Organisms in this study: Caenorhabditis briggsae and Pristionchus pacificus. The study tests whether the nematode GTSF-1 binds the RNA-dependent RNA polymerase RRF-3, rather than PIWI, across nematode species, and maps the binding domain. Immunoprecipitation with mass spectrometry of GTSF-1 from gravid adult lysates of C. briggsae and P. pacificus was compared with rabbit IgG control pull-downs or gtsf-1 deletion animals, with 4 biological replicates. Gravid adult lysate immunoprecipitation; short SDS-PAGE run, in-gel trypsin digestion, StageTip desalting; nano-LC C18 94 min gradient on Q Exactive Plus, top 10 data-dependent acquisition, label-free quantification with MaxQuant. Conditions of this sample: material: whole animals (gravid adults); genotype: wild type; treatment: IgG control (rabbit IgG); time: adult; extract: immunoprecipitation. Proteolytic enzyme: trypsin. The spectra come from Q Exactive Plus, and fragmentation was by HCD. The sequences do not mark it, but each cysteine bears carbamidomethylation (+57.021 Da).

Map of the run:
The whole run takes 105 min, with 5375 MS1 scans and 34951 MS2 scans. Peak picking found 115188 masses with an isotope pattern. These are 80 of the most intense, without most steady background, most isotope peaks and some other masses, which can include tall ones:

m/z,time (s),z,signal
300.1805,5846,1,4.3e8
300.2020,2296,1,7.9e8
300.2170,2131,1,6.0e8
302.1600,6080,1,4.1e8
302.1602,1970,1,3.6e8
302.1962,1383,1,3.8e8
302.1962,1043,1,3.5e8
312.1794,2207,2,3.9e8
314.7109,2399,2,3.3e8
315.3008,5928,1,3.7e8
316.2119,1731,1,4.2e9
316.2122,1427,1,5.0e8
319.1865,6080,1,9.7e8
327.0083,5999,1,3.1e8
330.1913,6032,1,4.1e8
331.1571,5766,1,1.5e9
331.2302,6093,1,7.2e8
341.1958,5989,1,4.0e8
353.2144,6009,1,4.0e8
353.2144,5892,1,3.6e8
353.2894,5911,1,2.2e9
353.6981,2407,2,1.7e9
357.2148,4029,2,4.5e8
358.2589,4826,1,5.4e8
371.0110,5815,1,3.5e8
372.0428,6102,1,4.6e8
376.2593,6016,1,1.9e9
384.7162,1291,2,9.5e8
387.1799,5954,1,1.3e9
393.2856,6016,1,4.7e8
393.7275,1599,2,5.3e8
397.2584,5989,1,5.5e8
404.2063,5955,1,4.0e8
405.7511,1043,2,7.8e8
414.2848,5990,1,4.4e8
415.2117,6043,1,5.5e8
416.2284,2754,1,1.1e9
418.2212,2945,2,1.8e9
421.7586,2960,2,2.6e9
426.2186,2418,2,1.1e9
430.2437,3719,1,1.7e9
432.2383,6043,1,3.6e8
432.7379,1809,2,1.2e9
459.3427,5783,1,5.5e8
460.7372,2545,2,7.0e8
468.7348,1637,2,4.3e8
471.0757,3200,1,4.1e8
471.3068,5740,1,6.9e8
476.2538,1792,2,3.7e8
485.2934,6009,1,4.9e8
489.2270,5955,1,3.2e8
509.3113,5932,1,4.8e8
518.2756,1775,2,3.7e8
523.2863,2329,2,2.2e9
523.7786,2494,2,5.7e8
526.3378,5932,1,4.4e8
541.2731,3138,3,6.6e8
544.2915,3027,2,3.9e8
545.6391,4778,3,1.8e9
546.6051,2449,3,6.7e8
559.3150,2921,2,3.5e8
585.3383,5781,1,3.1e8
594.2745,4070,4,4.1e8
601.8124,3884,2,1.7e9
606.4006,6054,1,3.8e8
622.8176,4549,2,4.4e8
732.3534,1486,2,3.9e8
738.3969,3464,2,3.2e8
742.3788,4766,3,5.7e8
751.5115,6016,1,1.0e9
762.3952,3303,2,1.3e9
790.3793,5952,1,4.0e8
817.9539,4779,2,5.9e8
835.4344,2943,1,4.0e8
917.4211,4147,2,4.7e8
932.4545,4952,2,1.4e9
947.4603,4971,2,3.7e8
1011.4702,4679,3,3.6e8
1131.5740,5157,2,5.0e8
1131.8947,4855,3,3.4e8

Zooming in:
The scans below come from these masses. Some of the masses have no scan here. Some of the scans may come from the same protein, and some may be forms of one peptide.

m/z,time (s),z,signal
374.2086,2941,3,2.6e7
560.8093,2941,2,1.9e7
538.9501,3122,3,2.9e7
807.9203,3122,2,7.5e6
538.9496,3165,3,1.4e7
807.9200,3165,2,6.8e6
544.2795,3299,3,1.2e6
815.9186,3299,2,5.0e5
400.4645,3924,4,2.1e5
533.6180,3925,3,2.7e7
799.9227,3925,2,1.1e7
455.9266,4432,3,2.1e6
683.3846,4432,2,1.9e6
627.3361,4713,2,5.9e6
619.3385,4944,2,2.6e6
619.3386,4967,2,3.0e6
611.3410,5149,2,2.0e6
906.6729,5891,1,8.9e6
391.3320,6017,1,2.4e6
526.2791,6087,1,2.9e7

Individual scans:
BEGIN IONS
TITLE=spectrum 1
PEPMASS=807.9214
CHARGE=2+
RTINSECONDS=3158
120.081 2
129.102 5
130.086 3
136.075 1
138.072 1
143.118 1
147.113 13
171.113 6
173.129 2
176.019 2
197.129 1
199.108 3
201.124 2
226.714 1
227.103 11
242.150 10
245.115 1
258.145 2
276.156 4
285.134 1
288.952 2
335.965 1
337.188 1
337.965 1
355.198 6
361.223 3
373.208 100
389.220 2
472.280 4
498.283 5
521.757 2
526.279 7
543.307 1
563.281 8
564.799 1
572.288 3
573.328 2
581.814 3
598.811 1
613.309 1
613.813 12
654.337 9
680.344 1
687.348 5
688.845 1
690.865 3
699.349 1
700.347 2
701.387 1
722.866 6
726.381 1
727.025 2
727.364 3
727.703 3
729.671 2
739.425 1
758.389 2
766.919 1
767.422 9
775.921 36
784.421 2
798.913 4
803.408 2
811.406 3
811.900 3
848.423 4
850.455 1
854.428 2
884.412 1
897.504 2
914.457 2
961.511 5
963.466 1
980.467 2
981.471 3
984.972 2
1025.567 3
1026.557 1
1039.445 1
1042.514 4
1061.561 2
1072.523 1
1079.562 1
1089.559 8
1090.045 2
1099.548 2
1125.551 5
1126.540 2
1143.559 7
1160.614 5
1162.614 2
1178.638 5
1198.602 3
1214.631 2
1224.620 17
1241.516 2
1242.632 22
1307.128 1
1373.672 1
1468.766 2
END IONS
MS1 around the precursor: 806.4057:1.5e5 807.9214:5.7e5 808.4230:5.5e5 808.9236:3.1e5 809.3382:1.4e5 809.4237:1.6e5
Matches: {"VAAFHQIM[Oxidation]QTVPEK": "99%"}
Source protein: Vit-6 (WBGene00278499, A0A2A6BXK3, Pristionchus pacificus)
Annotated peaks: 120.081 imm F, 129.102 y1-H2O, 130.086 y1-NH3, 143.118 a2, 147.113 y1, 171.113 b2, 173.129 internal TV-CO, 197.129 internal VP, 199.108 internal PE-CO, 201.124 internal TV, 227.103 internal PE, 242.150 b3, 258.145 y2-H2O, 276.156 y2, 285.134 internal FH, 355.198 y3-H2O, 361.223 a4, 373.208 y3, 389.220 b4, 472.280 y4, 498.283 a5, 521.757 b9^2, 526.279 b5, 563.281 b10-H2O^2, 572.288 b10^2, 573.328 y5, 581.814 y10-CH4SO^2, 613.309 b11-NH3^2, 613.813 y10^2, 654.337 b6, 687.348 y11^2, 690.865 y12-CH4SO^2, 701.387 y6, 722.866 y12^2, 739.425 a7, 758.389 y13^2, 767.422 b7, 775.921 parent-CH4SO^2, 784.421 y7-CH4SO, 798.913 parent-H2O^2, 848.423 y7, 850.455 b8-CH4SO, 897.504 y8-CH4SO, 914.457 b8, 961.511 y8, 1025.567 y9-CH4SO, 1042.514 b9, 1072.523 y9-NH3, 1079.562 b10-CH4SO, 1089.559 y9, 1125.551 b10-H2O, 1126.540 b10-NH3, 1143.559 b10, 1178.638 b11-CH4SO, 1214.631 a11, 1224.620 b11-H2O, 1242.632 b11, 1373.672 y11

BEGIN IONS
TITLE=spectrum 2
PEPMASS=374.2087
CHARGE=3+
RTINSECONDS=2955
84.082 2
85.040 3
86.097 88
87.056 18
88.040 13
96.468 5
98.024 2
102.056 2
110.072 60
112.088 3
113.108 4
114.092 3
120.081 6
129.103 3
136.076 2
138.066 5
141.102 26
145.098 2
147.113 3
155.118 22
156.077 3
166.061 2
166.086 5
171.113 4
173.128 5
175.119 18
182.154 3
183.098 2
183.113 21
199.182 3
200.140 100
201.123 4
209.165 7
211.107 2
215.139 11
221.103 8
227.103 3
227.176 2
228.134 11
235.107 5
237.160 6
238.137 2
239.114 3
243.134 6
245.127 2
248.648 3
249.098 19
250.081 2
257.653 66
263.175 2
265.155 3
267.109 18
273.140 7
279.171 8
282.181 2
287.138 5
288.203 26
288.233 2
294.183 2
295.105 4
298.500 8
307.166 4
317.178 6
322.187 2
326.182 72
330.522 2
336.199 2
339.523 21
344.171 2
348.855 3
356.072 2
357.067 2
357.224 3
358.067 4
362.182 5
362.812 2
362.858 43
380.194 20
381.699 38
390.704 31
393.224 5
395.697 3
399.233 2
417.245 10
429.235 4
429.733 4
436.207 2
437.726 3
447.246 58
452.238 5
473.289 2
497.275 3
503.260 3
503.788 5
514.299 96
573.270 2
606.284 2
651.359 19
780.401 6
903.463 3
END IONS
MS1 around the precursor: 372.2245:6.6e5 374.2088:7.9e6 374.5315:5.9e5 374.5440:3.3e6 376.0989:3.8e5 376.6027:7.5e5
Matches: {"NILEHPEIR": "99%"}
Source protein: Vit-6 (WBGene00278499, A0A2A6BXK3, Pristionchus pacificus)
Annotated peaks: 86.097 imm L/I, 87.056 a1, 102.056 imm E, 110.072 imm H, 112.088 imm R-NH3, 175.119 y1, 199.182 internal IL-CO, 200.140 a2, 211.107 b2-NH3, 215.139 internal LE-CO, 227.103 internal PE, 227.176 internal IL, 228.134 b2, 239.114 internal EH-CO, 243.134 internal LE, 248.648 y4-H2O^2, 249.098 internal EH-H2O, 257.653 y4^2, 267.109 internal EH, 288.203 y2, 298.500 y7^3, 317.178 y5-H2O^2, 326.182 y5^2, 362.182 internal LEH-H2O, 380.194 internal LEH, 381.699 y6-H2O^2, 390.704 y6^2, 399.233 y3-H2O, 417.245 y3, 447.246 y7^2, 497.275 y4-NH3, 503.788 y8^2, 514.299 y4, 651.359 y5, 780.401 y6

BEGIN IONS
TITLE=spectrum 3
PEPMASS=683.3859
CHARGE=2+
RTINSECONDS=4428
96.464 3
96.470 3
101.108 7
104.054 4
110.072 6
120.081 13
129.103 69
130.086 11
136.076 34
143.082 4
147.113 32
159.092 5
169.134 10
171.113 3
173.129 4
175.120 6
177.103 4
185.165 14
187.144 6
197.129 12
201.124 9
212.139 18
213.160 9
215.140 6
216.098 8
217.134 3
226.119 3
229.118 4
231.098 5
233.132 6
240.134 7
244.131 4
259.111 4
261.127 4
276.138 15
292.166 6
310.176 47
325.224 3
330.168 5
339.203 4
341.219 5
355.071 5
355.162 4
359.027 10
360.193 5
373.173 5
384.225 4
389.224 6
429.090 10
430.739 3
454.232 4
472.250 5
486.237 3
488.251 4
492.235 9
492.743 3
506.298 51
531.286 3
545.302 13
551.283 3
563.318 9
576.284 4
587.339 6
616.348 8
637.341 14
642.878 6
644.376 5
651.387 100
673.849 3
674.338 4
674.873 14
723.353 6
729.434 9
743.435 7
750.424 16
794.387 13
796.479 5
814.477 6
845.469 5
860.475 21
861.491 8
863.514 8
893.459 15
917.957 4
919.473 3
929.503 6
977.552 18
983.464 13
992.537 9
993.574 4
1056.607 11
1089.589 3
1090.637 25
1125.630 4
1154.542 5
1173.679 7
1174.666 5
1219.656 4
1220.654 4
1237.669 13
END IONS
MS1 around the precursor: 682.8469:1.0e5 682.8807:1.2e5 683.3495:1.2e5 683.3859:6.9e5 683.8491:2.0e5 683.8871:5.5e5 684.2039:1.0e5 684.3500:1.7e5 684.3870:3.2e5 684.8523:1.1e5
Matches: {"KM[Oxidation]INILMPVYK": "99%"}
Source protein: Vit-6 (WBGene00278499, A0A2A6BXK3, Pristionchus pacificus)
Annotated peaks: 101.108 a1, 104.054 imm M, 129.103 y1-H2O, 130.086 y1-NH3, 136.076 imm Y, 147.113 y1, 212.139 b2-CH4SO, 259.111 b2-NH3, 276.138 b2, 292.166 y2-H2O, 310.176 y2, 325.224 b3-CH4SO, 341.219 internal INI, 360.193 internal PVY, 389.224 b3, 430.739 b7^2, 486.237 b4-NH3, 488.251 internal M[Oxidation]INI, 506.298 y4, 616.348 b5, 637.341 y5, 651.387 parent-CH4SO^2, 674.873 parent-NH3^2, 729.434 b6, 750.424 y6, 796.479 b7-CH4SO, 860.475 b7, 863.514 y7, 977.552 y8, 1056.607 b9, 1090.637 y9, 1173.679 y10-CH4SO, 1219.656 b10, 1220.654 y10-NH3, 1237.669 y10

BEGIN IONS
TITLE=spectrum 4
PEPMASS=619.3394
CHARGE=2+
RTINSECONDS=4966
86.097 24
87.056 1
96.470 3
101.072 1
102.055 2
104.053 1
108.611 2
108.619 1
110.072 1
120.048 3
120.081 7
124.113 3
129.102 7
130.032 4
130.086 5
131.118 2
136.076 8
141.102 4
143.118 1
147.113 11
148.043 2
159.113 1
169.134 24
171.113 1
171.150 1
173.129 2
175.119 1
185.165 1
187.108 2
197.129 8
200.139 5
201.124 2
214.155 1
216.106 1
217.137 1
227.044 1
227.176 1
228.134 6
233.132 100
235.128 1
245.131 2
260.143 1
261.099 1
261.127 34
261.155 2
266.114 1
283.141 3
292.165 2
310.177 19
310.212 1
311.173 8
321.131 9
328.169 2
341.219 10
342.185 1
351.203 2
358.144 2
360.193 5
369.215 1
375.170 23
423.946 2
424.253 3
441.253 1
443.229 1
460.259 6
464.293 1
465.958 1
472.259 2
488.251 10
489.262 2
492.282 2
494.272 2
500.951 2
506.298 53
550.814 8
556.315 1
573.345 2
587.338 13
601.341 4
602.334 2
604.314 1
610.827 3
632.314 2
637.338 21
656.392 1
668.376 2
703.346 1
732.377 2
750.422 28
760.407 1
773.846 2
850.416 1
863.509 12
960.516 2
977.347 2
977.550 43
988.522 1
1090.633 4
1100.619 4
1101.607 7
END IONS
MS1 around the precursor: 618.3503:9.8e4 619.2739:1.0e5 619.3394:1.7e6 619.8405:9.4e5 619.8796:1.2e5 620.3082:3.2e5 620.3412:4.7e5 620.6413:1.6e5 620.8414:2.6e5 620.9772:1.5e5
Against scan 3, the neutral mass is about 128.09 Da lighter. The peaks in common include that scan's y1, y2, y4, y5, y6, y7, y8 and y9. Shifted by that mass: that scan's b3 to 261.127 (b2 here), b5 to 488.251 (b4 here), b6 to 601.341 (b5 here), b7 to 732.377 (b6 here).
Matches: {"M[Oxidation]INILMPVYK": "99%"}
Source protein: Vit-6 (WBGene00278499, A0A2A6BXK3, Pristionchus pacificus)
Annotated peaks: 86.097 imm L/I, 87.056 imm N, 104.053 imm M, 120.048 a1, 129.102 y1-H2O, 130.086 y1-NH3, 136.076 imm Y, 147.113 y1, 197.129 b2-CH4SO, 200.139 internal IN-CO, 217.137 internal LM-CO, 227.176 internal IL, 228.134 internal IN, 233.132 a2, 245.131 internal LM, 261.127 b2, 292.165 y2-H2O, 310.177 y2, 311.173 b3-CH4SO, 328.169 internal MPV, 341.219 internal INI, 342.185 internal LMP, 358.144 b3-NH3, 360.193 internal PVY, 375.170 b3, 424.253 b4-CH4SO, 441.253 internal LMPV, 460.259 a4, 472.259 internal NILM, 488.251 b4, 506.298 y4, 573.345 a5, 587.338 parent-CH4SO^2, 601.341 b5, 610.827 parent-NH3^2, 637.338 y5, 668.376 b6-CH4SO, 732.377 b6, 750.422 y6, 863.509 y7, 960.516 y8-NH3, 977.550 y8, 1090.633 y9

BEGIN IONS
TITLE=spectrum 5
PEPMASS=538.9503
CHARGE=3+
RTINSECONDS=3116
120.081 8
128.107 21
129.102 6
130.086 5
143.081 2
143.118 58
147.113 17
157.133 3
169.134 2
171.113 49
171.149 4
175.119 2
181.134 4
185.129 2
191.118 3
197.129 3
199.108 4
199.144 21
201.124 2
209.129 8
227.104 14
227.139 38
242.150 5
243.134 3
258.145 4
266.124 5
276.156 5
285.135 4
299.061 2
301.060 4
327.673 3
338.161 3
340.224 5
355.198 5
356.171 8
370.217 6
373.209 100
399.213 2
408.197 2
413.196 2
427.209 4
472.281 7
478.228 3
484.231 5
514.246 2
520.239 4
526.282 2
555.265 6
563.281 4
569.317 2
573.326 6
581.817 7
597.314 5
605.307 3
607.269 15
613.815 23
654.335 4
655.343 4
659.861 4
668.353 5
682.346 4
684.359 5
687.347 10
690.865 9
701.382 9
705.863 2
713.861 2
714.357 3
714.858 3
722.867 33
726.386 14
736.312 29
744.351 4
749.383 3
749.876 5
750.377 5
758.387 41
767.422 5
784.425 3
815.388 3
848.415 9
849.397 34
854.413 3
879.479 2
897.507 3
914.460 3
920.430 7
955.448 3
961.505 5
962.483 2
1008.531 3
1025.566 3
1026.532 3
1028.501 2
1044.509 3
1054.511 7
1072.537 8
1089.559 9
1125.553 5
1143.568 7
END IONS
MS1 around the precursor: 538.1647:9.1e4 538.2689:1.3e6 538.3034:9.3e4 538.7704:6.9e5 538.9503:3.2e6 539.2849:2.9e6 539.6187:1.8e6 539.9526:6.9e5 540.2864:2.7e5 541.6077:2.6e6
The same neutral mass as scan 1, at another charge. Shared peaks include scan 1's y6, y7, y8, y9, y10^2, y11^2, y12^2 and y13^2.
Matches: {"VAAFHQIM[Oxidation]QTVPEK": "99%"}
Source protein: Vit-6 (WBGene00278499, A0A2A6BXK3, Pristionchus pacificus)
Annotated peaks: 120.081 imm F, 129.102 y1-H2O, 130.086 y1-NH3, 143.081 internal AA, 143.118 a2, 147.113 y1, 169.134 internal VP-CO, 171.113 b2, 197.129 internal VP, 199.108 internal PE-CO, 201.124 internal TV, 227.104 internal PE, 242.150 b3, 258.145 y2-H2O, 266.124 internal HQ, 276.156 y2, 285.135 internal FH, 327.673 b6^2, 355.198 y3-H2O, 356.171 internal AFH, 373.209 y3, 413.196 internal FHQ, 427.209 internal AAFH, 472.281 y4, 484.231 internal AFHQ, 526.282 b5, 563.281 b10-H2O^2, 573.326 y5, 581.817 y10-CH4SO^2, 605.307 y10-NH3^2, 613.815 y10^2, 654.335 b6, 684.359 y6-NH3, 687.347 y11^2, 690.865 y12-CH4SO^2, 701.382 y6, 713.861 y12-H2O^2, 714.357 y12-NH3^2, 714.858 y12-NH3^2 M+1, 722.867 y12^2, 726.386 y13-CH4SO^2, 749.383 y13-H2O^2, 749.876 y13-NH3^2, 750.377 y13-NH3^2 M+1, 758.387 y13^2, 767.422 b7, 784.425 y7-CH4SO, 848.415 y7, 897.507 y8-CH4SO, 914.460 b8, 961.505 y8, 1025.566 y9-CH4SO, 1072.537 y9-NH3, 1089.559 y9, 1125.553 b10-H2O, 1143.568 b10

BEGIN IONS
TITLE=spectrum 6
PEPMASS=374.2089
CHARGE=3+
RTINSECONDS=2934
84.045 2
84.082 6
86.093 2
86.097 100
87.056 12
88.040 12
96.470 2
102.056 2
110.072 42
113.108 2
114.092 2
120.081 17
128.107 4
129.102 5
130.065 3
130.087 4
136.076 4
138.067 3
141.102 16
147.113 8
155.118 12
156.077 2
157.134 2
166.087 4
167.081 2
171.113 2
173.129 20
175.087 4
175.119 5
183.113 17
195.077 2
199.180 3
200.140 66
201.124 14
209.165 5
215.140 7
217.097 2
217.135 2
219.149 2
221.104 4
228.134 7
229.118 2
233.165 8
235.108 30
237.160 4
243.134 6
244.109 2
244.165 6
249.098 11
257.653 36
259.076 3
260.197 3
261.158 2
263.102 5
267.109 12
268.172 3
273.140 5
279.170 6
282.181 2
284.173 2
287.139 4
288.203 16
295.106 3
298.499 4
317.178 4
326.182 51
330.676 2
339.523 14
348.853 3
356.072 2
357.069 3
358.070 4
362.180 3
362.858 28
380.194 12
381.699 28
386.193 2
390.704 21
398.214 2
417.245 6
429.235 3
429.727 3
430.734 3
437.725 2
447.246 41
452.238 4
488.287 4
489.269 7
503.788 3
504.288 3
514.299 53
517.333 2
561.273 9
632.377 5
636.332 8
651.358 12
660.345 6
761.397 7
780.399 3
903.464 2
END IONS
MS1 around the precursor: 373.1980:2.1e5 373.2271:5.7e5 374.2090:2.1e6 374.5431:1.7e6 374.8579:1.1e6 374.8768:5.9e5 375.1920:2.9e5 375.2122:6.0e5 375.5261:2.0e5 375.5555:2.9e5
The same precursor as scan 2 and at about the same time. Recurring here: that scan's y4^2, y5, y5^2, y6, y6^2, y7^2, y7^3 and y8^2.
Matches: {"NILEHPEIR": "99%"}
Source protein: Vit-6 (WBGene00278499, A0A2A6BXK3, Pristionchus pacificus)
Annotated peaks: 84.045 imm E-H2O, 86.097 imm L/I, 87.056 a1, 102.056 imm E, 110.072 imm H, 175.119 y1, 200.140 a2, 215.140 internal LE-CO, 228.134 b2, 243.134 internal LE, 249.098 internal EH-H2O, 257.653 y4^2, 267.109 internal EH, 288.203 y2, 298.499 y7^3, 317.178 y5-H2O^2, 326.182 y5^2, 362.180 internal LEH-H2O, 380.194 internal LEH, 381.699 y6-H2O^2, 390.704 y6^2, 417.245 y3, 447.246 y7^2, 503.788 y8^2, 504.288 y8^2 M+1, 514.299 y4, 651.358 y5, 780.399 y6

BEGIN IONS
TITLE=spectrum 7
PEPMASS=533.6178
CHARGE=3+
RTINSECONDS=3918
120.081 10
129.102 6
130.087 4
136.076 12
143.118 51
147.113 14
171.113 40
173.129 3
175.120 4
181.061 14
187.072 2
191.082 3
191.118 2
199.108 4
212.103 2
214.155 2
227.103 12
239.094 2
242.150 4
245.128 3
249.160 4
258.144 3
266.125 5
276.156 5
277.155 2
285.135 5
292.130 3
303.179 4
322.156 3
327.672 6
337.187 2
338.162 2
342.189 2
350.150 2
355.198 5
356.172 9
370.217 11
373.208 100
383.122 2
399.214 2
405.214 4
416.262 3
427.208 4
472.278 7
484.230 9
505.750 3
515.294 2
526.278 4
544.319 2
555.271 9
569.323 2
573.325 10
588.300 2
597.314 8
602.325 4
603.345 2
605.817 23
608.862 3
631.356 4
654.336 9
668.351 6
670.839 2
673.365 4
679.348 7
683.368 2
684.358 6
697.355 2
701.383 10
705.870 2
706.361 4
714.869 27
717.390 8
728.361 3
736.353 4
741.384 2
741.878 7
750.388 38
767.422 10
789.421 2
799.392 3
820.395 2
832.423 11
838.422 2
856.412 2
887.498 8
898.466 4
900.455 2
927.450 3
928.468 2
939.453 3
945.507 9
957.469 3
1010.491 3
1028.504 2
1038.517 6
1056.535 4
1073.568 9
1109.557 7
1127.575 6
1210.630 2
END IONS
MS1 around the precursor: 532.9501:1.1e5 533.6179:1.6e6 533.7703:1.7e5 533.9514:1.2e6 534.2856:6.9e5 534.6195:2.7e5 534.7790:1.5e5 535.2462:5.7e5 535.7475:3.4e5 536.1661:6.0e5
Against scan 1, this peptide measures about 16.00 Da lighter. Recurring here: that scan's b6, b7, y1, y2, y3, y4, y5 and y6. Moved by the same mass: scan 1's b8 to 898.466, b10 to 1127.575, y7 to 832.423, y8 to 945.507, y9 to 1073.568.
Matches: {"VAAFHQIMQTVPEK": "99%"}
Source protein: Vit-6 (WBGene00278499, A0A2A6BXK3, Pristionchus pacificus)
Annotated peaks: 120.081 imm F, 129.102 y1-H2O, 130.087 y1-NH3, 143.118 a2, 147.113 y1, 171.113 b2, 199.108 internal PE-CO, 214.155 a3, 227.103 internal PE, 242.150 b3, 258.144 y2-H2O, 266.125 internal HQ, 276.156 y2, 285.135 internal FH, 327.672 b6^2, 342.189 y6-H2O^2, 355.198 y3-H2O, 356.172 internal AFH, 373.208 y3, 427.208 internal AAFH, 472.278 y4, 484.230 internal AFHQ, 526.278 b5, 573.325 y5, 605.817 y10^2, 654.336 b6, 670.839 y11-NH3^2, 679.348 y11^2, 683.368 y6-H2O, 684.358 y6-NH3, 701.383 y6, 705.870 y12-H2O^2, 706.361 y12-NH3^2, 714.869 y12^2, 741.384 y13-H2O^2, 741.878 y13-NH3^2, 750.388 y13^2, 767.422 b7, 832.423 y7, 898.466 b8, 945.507 y8, 1056.535 y9-NH3, 1073.568 y9, 1109.557 b10-H2O, 1127.575 b10, 1210.630 y10

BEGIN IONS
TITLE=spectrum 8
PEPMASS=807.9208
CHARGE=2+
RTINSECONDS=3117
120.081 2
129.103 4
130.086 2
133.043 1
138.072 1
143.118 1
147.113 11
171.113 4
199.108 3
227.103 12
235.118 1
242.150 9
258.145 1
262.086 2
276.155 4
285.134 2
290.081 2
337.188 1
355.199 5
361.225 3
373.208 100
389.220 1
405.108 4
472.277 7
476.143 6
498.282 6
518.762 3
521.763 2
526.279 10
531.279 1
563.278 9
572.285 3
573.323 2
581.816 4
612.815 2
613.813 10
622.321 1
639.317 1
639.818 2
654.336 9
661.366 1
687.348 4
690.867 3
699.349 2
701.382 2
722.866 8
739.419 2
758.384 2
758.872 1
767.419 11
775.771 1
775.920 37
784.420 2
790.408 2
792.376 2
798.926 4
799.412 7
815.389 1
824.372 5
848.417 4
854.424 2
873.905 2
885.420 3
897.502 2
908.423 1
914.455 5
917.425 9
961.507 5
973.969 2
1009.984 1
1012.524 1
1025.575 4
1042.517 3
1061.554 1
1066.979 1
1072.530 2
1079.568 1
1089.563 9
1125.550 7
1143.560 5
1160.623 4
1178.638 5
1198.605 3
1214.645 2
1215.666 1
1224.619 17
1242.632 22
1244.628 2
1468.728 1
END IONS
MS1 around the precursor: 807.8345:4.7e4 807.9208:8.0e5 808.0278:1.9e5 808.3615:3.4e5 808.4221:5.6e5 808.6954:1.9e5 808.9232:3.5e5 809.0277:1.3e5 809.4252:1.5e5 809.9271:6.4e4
The same precursor as scan 1. The peaks in common include scan 1's y6, y7, y8, y9, y10^2, y11^2, y12^2 and y13^2.
Matches: {"VAAFHQIM[Oxidation]QTVPEK": "99%"}
Source protein: Vit-6 (WBGene00278499, A0A2A6BXK3, Pristionchus pacificus)
Annotated peaks: 120.081 imm F, 129.103 y1-H2O, 130.086 y1-NH3, 143.118 a2, 147.113 y1, 171.113 b2, 199.108 internal PE-CO, 227.103 internal PE, 242.150 b3, 258.145 y2-H2O, 276.155 y2, 285.134 internal FH, 355.199 y3-H2O, 361.225 a4, 373.208 y3, 389.220 b4, 472.277 y4, 498.282 a5, 521.763 b9^2, 526.279 b5, 563.278 b10-H2O^2, 572.285 b10^2, 573.323 y5, 581.816 y10-CH4SO^2, 612.815 b11-H2O^2, 613.813 y10^2, 654.336 b6, 687.348 y11^2, 690.867 y12-CH4SO^2, 701.382 y6, 722.866 y12^2, 758.384 y13^2, 767.419 b7, 775.920 parent-CH4SO^2, 784.420 y7-CH4SO, 799.412 parent-NH3^2, 848.417 y7, 897.502 y8-CH4SO, 914.455 b8, 961.507 y8, 1042.517 b9, 1072.530 y9-NH3, 1079.568 b10-CH4SO, 1089.563 y9, 1125.550 b10-H2O, 1143.560 b10, 1178.638 b11-CH4SO, 1224.619 b11-H2O, 1242.632 b11, 1468.728 b13

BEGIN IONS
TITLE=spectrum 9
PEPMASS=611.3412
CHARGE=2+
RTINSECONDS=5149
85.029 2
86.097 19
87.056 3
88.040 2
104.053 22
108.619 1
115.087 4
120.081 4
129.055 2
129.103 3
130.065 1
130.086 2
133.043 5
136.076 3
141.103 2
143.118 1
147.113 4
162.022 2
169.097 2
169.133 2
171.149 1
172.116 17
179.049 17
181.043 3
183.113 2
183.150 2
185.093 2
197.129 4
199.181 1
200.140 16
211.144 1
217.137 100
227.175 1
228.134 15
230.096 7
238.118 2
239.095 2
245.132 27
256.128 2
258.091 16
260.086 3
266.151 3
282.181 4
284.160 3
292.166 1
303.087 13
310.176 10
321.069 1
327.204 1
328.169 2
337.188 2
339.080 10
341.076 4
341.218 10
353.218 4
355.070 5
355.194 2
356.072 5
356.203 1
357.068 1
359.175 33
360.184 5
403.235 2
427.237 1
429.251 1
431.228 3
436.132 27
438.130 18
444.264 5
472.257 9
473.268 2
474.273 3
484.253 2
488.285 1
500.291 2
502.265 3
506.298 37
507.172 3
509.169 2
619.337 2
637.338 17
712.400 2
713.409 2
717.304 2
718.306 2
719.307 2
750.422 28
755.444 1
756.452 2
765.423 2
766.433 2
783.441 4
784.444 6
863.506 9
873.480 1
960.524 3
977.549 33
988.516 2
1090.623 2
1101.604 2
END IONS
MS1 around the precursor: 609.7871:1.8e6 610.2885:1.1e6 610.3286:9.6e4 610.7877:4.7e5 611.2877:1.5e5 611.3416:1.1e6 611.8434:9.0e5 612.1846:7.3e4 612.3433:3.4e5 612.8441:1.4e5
Against scan 4, this peptide measures about 16.00 Da lighter. Shared peaks include scan 4's y1, y2, y4, y5, y6, y7, y8 and y9. Moved by the same mass: that scan's b2 to 245.132, b3 to 359.175, b4 to 472.257.
Matches: {"MINILMPVYK": "99%"}
Source protein: Vit-6 (WBGene00278499, A0A2A6BXK3, Pristionchus pacificus)
Annotated peaks: 86.097 imm L/I, 87.056 imm N, 104.053 imm M, 129.103 y1-H2O, 130.086 y1-NH3, 136.076 imm Y, 147.113 y1, 169.133 internal PV-CO, 197.129 internal PV, 199.181 internal IL-CO, 200.140 internal IN-CO, 217.137 a2, 227.175 internal IL, 228.134 internal IN, 245.132 b2, 292.166 y2-H2O, 310.176 y2, 328.169 internal MPV, 341.218 internal INI, 359.175 b3, 444.264 a4, 472.257 b4, 488.285 y4-H2O, 506.298 y4, 637.338 y5, 750.422 y6, 863.506 y7, 960.524 y8-NH3, 977.549 y8, 1090.623 y9

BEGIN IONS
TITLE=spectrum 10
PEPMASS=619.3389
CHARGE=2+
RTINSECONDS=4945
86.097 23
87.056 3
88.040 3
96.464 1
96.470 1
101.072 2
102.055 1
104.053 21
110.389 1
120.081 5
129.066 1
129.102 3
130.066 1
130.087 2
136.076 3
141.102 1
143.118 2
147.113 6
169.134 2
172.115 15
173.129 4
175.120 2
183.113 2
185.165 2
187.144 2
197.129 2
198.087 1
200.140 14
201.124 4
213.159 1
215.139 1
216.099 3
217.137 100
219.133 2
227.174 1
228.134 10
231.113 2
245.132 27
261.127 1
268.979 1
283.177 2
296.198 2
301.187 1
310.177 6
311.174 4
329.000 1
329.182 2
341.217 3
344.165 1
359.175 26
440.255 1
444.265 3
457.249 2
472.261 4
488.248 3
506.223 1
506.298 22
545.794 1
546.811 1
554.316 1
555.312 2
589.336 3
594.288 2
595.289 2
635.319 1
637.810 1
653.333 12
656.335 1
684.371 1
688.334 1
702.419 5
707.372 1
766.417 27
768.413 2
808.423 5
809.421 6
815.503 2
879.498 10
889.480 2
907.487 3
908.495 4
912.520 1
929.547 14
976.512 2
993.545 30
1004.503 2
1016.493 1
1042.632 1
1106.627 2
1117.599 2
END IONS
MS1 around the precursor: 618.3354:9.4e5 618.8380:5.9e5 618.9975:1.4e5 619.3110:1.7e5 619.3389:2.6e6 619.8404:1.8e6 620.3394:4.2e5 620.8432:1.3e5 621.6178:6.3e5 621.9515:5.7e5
Same precursor as scan 4 and at about the same time. A modification may sit on another residue here, which would move the fragments between the two sites. The peaks in common include scan 4's y1, y2 and y4.
Matches: {"MINILM[Oxidation]PVYK": "99%"}
Source protein: Vit-6 (WBGene00278499, A0A2A6BXK3, Pristionchus pacificus)
Annotated peaks: 86.097 imm L/I, 87.056 imm N, 104.053 imm M, 129.102 y1-H2O, 130.087 y1-NH3, 136.076 imm Y, 147.113 y1, 169.134 internal PV-CO, 197.129 internal PV, 200.140 internal IN-CO, 217.137 a2, 227.174 internal IL, 228.134 internal IN, 245.132 b2, 261.127 internal LM[Oxidation], 310.177 y2, 341.217 internal INI, 344.165 internal M[Oxidation]PV, 359.175 b3, 440.255 y7^2, 444.265 a4, 457.249 internal LM[Oxidation]PV, 472.261 b4, 506.298 y4, 589.336 y5-CH4SO, 653.333 y5, 702.419 y6-CH4SO, 766.417 y6, 815.503 y7-CH4SO, 879.498 y7, 929.547 y8-CH4SO, 976.512 y8-NH3, 993.545 y8, 1042.632 y9-CH4SO, 1106.627 y9

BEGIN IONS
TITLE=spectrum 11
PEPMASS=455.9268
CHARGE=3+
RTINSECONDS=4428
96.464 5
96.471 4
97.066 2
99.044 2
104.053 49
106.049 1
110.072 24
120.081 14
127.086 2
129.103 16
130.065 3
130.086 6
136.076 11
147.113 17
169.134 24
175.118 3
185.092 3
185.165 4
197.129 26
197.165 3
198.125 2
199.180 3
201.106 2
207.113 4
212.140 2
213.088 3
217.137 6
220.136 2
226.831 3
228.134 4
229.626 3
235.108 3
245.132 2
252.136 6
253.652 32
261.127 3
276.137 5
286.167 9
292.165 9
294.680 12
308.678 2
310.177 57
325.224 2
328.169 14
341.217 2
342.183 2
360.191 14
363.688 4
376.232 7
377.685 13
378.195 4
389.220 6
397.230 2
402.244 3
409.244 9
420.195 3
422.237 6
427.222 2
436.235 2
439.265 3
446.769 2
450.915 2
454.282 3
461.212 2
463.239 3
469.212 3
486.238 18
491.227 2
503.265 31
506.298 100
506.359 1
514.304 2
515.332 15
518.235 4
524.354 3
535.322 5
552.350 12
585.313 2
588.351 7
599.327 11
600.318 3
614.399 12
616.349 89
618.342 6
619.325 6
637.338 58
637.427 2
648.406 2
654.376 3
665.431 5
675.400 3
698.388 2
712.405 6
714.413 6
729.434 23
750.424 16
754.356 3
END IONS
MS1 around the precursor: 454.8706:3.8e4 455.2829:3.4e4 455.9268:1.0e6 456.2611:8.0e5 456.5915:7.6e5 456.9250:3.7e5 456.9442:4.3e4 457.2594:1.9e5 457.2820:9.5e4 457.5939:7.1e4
The same neutral mass as scan 3, in a different charge state and at about the same time. The peaks in common include that scan's b3, b5, b6, y1, y2, y4, y5 and y6.
Matches: {"KM[Oxidation]INILMPVYK": "99%"}
Source protein: Vit-6 (WBGene00278499, A0A2A6BXK3, Pristionchus pacificus)
Annotated peaks: 104.053 imm M, 129.103 y1-H2O, 130.086 y1-NH3, 136.076 imm Y, 147.113 y1, 169.134 internal PV-CO, 197.129 internal PV, 212.140 b2-CH4SO, 217.137 internal LM-CO, 228.134 internal IN, 245.132 internal LM, 252.136 b4^2, 253.652 y4^2, 261.127 internal M[Oxidation]I, 276.137 b2, 292.165 y2-H2O, 308.678 b5^2, 310.177 y2, 325.224 b3-CH4SO, 328.169 internal MPV, 341.217 internal INI, 342.183 internal LMP, 360.191 internal PVY, 389.220 b3, 409.244 y3, 439.265 b4-CH4SO, 486.238 b4-NH3, 503.265 b4, 506.298 y4, 552.350 b5-CH4SO, 588.351 a5, 599.327 b5-NH3, 616.349 b5, 637.338 y5, 665.431 b6-CH4SO, 712.405 b6-NH3, 729.434 b6, 750.424 y6

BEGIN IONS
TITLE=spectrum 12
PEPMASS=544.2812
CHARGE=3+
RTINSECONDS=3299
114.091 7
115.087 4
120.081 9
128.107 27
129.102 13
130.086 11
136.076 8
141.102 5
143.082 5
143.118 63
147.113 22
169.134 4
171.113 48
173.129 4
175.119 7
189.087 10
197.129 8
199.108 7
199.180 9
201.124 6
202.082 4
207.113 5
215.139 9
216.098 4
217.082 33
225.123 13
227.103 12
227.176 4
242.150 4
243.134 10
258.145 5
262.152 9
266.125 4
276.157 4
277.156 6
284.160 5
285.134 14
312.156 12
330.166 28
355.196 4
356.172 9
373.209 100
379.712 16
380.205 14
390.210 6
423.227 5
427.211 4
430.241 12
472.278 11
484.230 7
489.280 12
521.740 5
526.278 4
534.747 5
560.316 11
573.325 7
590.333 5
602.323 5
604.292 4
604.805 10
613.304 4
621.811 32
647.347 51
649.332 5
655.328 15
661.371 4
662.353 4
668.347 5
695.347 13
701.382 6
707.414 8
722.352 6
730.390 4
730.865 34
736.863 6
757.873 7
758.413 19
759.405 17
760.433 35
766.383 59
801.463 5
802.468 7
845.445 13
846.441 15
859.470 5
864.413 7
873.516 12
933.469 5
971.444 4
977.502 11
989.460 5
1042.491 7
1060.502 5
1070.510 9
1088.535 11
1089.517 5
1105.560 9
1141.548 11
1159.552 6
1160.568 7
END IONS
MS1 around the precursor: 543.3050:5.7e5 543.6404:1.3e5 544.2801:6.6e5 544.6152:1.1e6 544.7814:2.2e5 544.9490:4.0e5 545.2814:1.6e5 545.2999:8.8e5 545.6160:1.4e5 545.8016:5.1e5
Relative to scan 7, this peptide measures about 31.99 Da heavier. The peaks in common include scan 7's b3, b5, y1, y2, y3, y4, y5 and y6. Moved by the same mass, divided by the ion's charge: scan 7's b10 to 1159.552, y7 to 864.413, y8 to 977.502, y9 to 1105.560, y10^2 to 621.811.
Matches: {"VAAFHQIM[Dioxidation]QTVPEK": "90%"}
Source protein: Vit-6 (WBGene00278499, A0A2A6BXK3, Pristionchus pacificus)
Annotated peaks: 115.087 internal AA-CO, 120.081 imm F, 129.102 y1-H2O, 130.086 y1-NH3, 143.082 internal AA, 143.118 a2, 147.113 y1, 169.134 internal VP-CO, 171.113 b2, 173.129 internal TV-CO, 197.129 internal VP, 199.108 internal PE-CO, 201.124 internal TV, 227.103 internal PE, 242.150 b3, 258.145 y2-H2O, 266.125 internal HQ, 276.157 y2, 285.134 internal FH, 355.196 y3-H2O, 356.172 internal AFH, 373.209 y3, 427.211 internal AAFH, 472.278 y4, 484.230 internal AFHQ, 526.278 b5, 573.325 y5, 613.304 y10-NH3^2, 621.811 y10^2, 695.347 y11^2, 701.382 y6, 722.352 y12-NH3^2, 730.865 y12^2, 757.873 y13-NH3^2, 766.383 y13^2, 864.413 y7, 977.502 y8, 1088.535 y9-NH3, 1105.560 y9, 1141.548 b10-H2O, 1159.552 b10

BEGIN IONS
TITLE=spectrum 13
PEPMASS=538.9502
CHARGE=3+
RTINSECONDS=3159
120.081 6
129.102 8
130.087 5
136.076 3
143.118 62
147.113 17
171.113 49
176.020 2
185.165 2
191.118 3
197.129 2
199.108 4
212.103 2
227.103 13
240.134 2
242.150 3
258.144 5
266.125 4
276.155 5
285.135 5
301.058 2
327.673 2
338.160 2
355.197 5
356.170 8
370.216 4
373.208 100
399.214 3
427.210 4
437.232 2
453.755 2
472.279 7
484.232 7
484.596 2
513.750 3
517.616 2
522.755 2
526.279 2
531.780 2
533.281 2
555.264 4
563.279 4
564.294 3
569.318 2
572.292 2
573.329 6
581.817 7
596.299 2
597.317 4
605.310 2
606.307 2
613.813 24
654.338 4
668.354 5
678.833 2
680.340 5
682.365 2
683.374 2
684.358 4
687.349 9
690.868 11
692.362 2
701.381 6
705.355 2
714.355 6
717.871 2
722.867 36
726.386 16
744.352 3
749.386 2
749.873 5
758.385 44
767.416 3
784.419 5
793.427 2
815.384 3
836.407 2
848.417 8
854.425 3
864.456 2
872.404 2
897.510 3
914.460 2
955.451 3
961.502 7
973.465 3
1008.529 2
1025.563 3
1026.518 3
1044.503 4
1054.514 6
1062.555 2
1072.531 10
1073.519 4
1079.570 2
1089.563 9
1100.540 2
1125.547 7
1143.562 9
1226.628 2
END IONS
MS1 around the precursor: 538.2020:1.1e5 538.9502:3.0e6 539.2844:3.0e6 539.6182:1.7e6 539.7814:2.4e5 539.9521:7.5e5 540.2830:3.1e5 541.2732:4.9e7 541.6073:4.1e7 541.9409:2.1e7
Same precursor as scan 5. The peaks in common include scan 5's y6, y7, y8, y9, y10^2, y11^2, y12^2 and y13^2.
Matches: {"VAAFHQIM[Oxidation]QTVPEK": "99%"}
Source protein: Vit-6 (WBGene00278499, A0A2A6BXK3, Pristionchus pacificus)
Annotated peaks: 120.081 imm F, 129.102 y1-H2O, 130.087 y1-NH3, 143.118 a2, 147.113 y1, 171.113 b2, 197.129 internal VP, 199.108 internal PE-CO, 227.103 internal PE, 242.150 b3, 258.144 y2-H2O, 266.125 internal HQ, 276.155 y2, 285.135 internal FH, 327.673 b6^2, 355.197 y3-H2O, 356.170 internal AFH, 373.208 y3, 427.210 internal AAFH, 472.279 y4, 484.232 internal AFHQ, 517.616 parent-CH4SO^3, 526.279 b5, 533.281 parent-NH3^3, 563.279 b10-H2O^2, 572.292 b10^2, 573.329 y5, 581.817 y10-CH4SO^2, 605.310 y10-NH3^2, 613.813 y10^2, 654.338 b6, 678.833 y11-NH3^2, 683.374 y6-H2O, 684.358 y6-NH3, 687.349 y11^2, 690.868 y12-CH4SO^2, 701.381 y6, 714.355 y12-NH3^2, 722.867 y12^2, 726.386 y13-CH4SO^2, 749.386 y13-H2O^2, 749.873 y13-NH3^2, 758.385 y13^2, 767.416 b7, 784.419 y7-CH4SO, 848.417 y7, 897.510 y8-CH4SO, 914.460 b8, 961.502 y8, 1025.563 y9-CH4SO, 1072.531 y9-NH3, 1079.570 b10-CH4SO, 1089.563 y9, 1125.547 b10-H2O, 1143.562 b10, 1226.628 y10

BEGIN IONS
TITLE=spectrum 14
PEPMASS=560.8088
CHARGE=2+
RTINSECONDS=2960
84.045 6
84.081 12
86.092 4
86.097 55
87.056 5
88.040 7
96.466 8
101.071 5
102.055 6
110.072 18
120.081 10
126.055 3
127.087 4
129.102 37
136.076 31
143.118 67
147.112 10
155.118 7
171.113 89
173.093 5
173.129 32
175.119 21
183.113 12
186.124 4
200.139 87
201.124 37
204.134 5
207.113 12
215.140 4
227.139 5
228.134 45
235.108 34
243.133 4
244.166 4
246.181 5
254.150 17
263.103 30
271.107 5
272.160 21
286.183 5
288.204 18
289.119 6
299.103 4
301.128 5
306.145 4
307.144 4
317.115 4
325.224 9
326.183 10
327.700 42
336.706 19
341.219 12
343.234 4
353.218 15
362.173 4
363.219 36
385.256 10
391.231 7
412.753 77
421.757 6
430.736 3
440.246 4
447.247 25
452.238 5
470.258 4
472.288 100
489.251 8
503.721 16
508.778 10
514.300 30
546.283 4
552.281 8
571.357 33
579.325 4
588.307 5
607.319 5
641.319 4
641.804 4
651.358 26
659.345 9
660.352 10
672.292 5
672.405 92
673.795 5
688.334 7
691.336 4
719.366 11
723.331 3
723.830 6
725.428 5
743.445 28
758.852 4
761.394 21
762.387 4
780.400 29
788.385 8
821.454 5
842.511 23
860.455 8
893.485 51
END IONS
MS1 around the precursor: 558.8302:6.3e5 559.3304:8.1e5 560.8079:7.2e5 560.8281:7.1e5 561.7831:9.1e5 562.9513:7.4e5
Same neutral mass as scan 2, in a different charge state and at about the same time. Recurring here: scan 2's b2, y1, y2, y4, y5, y5^2, y6 and y7^2.
Matches: {"NILEHPEIR": "99%"}
Source protein: Vit-6 (WBGene00278499, A0A2A6BXK3, Pristionchus pacificus)
Annotated peaks: 84.045 imm E-H2O, 86.097 imm L/I, 87.056 a1, 102.055 imm E, 110.072 imm H, 175.119 y1, 200.139 a2, 228.134 b2, 288.204 y2, 326.183 y5^2, 341.219 b3, 447.247 y7^2, 470.258 b4, 514.300 y4, 579.325 a5, 607.319 b5, 651.358 y5, 762.387 y6-H2O, 780.400 y6, 893.485 y7

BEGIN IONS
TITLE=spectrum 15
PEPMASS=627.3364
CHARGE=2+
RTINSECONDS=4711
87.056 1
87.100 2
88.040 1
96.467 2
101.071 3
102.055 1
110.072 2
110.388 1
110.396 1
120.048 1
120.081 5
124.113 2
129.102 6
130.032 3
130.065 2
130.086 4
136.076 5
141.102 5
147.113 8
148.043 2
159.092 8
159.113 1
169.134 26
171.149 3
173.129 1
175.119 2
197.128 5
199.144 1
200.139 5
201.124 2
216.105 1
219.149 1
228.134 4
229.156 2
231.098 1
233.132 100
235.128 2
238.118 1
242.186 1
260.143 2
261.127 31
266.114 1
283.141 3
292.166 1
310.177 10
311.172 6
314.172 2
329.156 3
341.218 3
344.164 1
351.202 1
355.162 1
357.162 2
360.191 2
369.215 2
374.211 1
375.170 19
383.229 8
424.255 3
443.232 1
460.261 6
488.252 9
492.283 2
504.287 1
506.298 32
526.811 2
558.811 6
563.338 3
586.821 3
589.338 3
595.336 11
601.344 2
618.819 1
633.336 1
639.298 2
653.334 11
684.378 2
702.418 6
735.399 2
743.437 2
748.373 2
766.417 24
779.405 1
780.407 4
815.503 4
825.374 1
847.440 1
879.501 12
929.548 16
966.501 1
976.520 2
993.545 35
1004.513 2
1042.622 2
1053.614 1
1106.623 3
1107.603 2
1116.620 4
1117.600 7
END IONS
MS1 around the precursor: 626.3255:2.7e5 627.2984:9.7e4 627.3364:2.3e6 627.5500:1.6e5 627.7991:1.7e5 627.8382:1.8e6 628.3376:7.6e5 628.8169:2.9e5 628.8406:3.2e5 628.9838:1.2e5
Relative to scan 4, this peptide measures about 15.99 Da heavier. The peaks in common include scan 4's b2, b3, b4, b5, y1, y2 and y4. Moved by the same mass: scan 4's b6 to 748.373, y5 to 653.334, y6 to 766.417, y7 to 879.501, y8 to 993.545.
Matches: {"M[Oxidation]INILM[Oxidation]PVYK": "99%"}
Source protein: Vit-6 (WBGene00278499, A0A2A6BXK3, Pristionchus pacificus)
Annotated peaks: 87.056 imm N, 120.048 a1, 129.102 y1-H2O, 130.086 y1-NH3, 136.076 imm Y, 147.113 y1, 197.128 b2-CH4SO, 200.139 internal IN-CO, 228.134 internal IN, 233.132 a2, 261.127 b2, 292.166 y2-H2O, 310.177 y2, 311.172 b3-CH4SO, 341.218 internal INI, 344.164 internal M[Oxidation]PV, 357.162 b3-H2O, 360.191 internal PVY, 374.211 internal ILM[Oxidation], 375.170 b3, 424.255 b4-CH4SO, 460.261 a4, 488.252 b4, 506.298 y4, 589.338 y5-CH4SO, 595.336 parent-CH4SO^2, 601.344 b5, 618.819 parent-NH3^2, 653.334 y5, 684.378 b6-CH4SO, 702.418 y6-CH4SO, 748.373 b6, 766.417 y6, 815.503 y7-CH4SO, 879.501 y7, 929.548 y8-CH4SO, 976.520 y8-NH3, 993.545 y8, 1106.623 y9

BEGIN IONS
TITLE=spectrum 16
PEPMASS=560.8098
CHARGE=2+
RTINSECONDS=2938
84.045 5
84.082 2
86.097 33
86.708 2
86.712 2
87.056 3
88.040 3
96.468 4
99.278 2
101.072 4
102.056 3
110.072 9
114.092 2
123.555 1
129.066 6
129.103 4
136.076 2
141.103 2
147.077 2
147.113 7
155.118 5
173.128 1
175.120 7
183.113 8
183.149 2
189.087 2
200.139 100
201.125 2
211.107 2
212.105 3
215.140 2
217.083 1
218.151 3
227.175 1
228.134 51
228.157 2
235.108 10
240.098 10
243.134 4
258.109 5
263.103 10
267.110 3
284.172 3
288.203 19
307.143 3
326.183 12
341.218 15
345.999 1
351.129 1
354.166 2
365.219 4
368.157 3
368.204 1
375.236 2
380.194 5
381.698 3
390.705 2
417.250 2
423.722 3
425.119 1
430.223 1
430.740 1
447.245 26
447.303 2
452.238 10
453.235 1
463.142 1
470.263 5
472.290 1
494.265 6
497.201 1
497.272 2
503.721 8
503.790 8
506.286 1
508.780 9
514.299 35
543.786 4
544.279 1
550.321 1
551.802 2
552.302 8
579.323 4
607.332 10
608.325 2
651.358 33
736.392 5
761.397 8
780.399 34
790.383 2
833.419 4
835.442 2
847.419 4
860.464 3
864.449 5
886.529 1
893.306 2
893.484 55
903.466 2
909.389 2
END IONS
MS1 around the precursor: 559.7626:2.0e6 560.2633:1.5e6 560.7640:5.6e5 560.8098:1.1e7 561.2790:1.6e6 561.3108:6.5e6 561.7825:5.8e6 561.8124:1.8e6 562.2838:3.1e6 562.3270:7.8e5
The same neutral mass as scan 6, at another charge and at about the same time. Recurring here: scan 6's y3, y4, y5, y5^2, y6, y6^2, y7^2 and y8^2.
Matches: {"NILEHPEIR": "99%"}
Source protein: Vit-6 (WBGene00278499, A0A2A6BXK3, Pristionchus pacificus)
Annotated peaks: 84.045 imm E-H2O, 86.097 imm L/I, 87.056 a1, 102.056 imm E, 110.072 imm H, 175.120 y1, 200.139 a2, 211.107 b2-NH3, 215.140 internal LE-CO, 227.175 internal IL, 228.134 b2, 243.134 internal LE, 267.110 internal EH, 288.203 y2, 326.183 y5^2, 341.218 b3, 380.194 internal LEH, 381.698 y6-H2O^2, 390.705 y6^2, 417.250 y3, 447.245 y7^2, 453.235 b4-NH3, 470.263 b4, 497.272 y4-NH3, 503.790 y8^2, 514.299 y4, 551.802 parent-H2O^2, 552.302 parent-NH3^2, 651.358 y5, 780.399 y6, 833.419 b7, 893.484 y7

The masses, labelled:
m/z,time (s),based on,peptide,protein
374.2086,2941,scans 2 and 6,NILEHPEIR,Vit-6 (A0A2A6BXK3)
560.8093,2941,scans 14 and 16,NILEHPEIR,Vit-6 (A0A2A6BXK3)
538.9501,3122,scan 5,VAAFHQIM[Oxidation]QTVPEK,Vit-6 (A0A2A6BXK3)
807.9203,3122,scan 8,VAAFHQIM[Oxidation]QTVPEK,Vit-6 (A0A2A6BXK3)
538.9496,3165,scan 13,VAAFHQIM[Oxidation]QTVPEK,Vit-6 (A0A2A6BXK3)
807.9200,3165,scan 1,VAAFHQIM[Oxidation]QTVPEK,Vit-6 (A0A2A6BXK3)
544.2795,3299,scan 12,VAAFHQIM[Dioxidation]QTVPEK,Vit-6 (A0A2A6BXK3)
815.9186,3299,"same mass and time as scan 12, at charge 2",VAAFHQIM[Dioxidation]QTVPEK,Vit-6 (A0A2A6BXK3)
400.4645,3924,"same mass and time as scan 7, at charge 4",VAAFHQIMQTVPEK,Vit-6 (A0A2A6BXK3)
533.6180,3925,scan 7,VAAFHQIMQTVPEK,Vit-6 (A0A2A6BXK3)
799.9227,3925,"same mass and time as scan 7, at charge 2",VAAFHQIMQTVPEK,Vit-6 (A0A2A6BXK3)
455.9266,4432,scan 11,KM[Oxidation]INILMPVYK,Vit-6 (A0A2A6BXK3)
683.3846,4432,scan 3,KM[Oxidation]INILMPVYK,Vit-6 (A0A2A6BXK3)
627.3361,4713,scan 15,M[Oxidation]INILM[Oxidation]PVYK,Vit-6 (A0A2A6BXK3)
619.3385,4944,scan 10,MINILM[Oxidation]PVYK,Vit-6 (A0A2A6BXK3)
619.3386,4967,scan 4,M[Oxidation]INILMPVYK,Vit-6 (A0A2A6BXK3)
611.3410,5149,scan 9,MINILMPVYK,Vit-6 (A0A2A6BXK3)
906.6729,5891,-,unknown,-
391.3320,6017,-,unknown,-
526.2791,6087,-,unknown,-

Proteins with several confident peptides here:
- Scans 1, 2, 3, 4, 5, 6, 7, 8, 9, 10, 11, 12, 13, 14, 15 and 16: 4 peptides of Vit-6 (WBGene00278499, A0A2A6BXK3, Pristionchus pacificus). These scans cover residues 613-646 of its 1720 residues.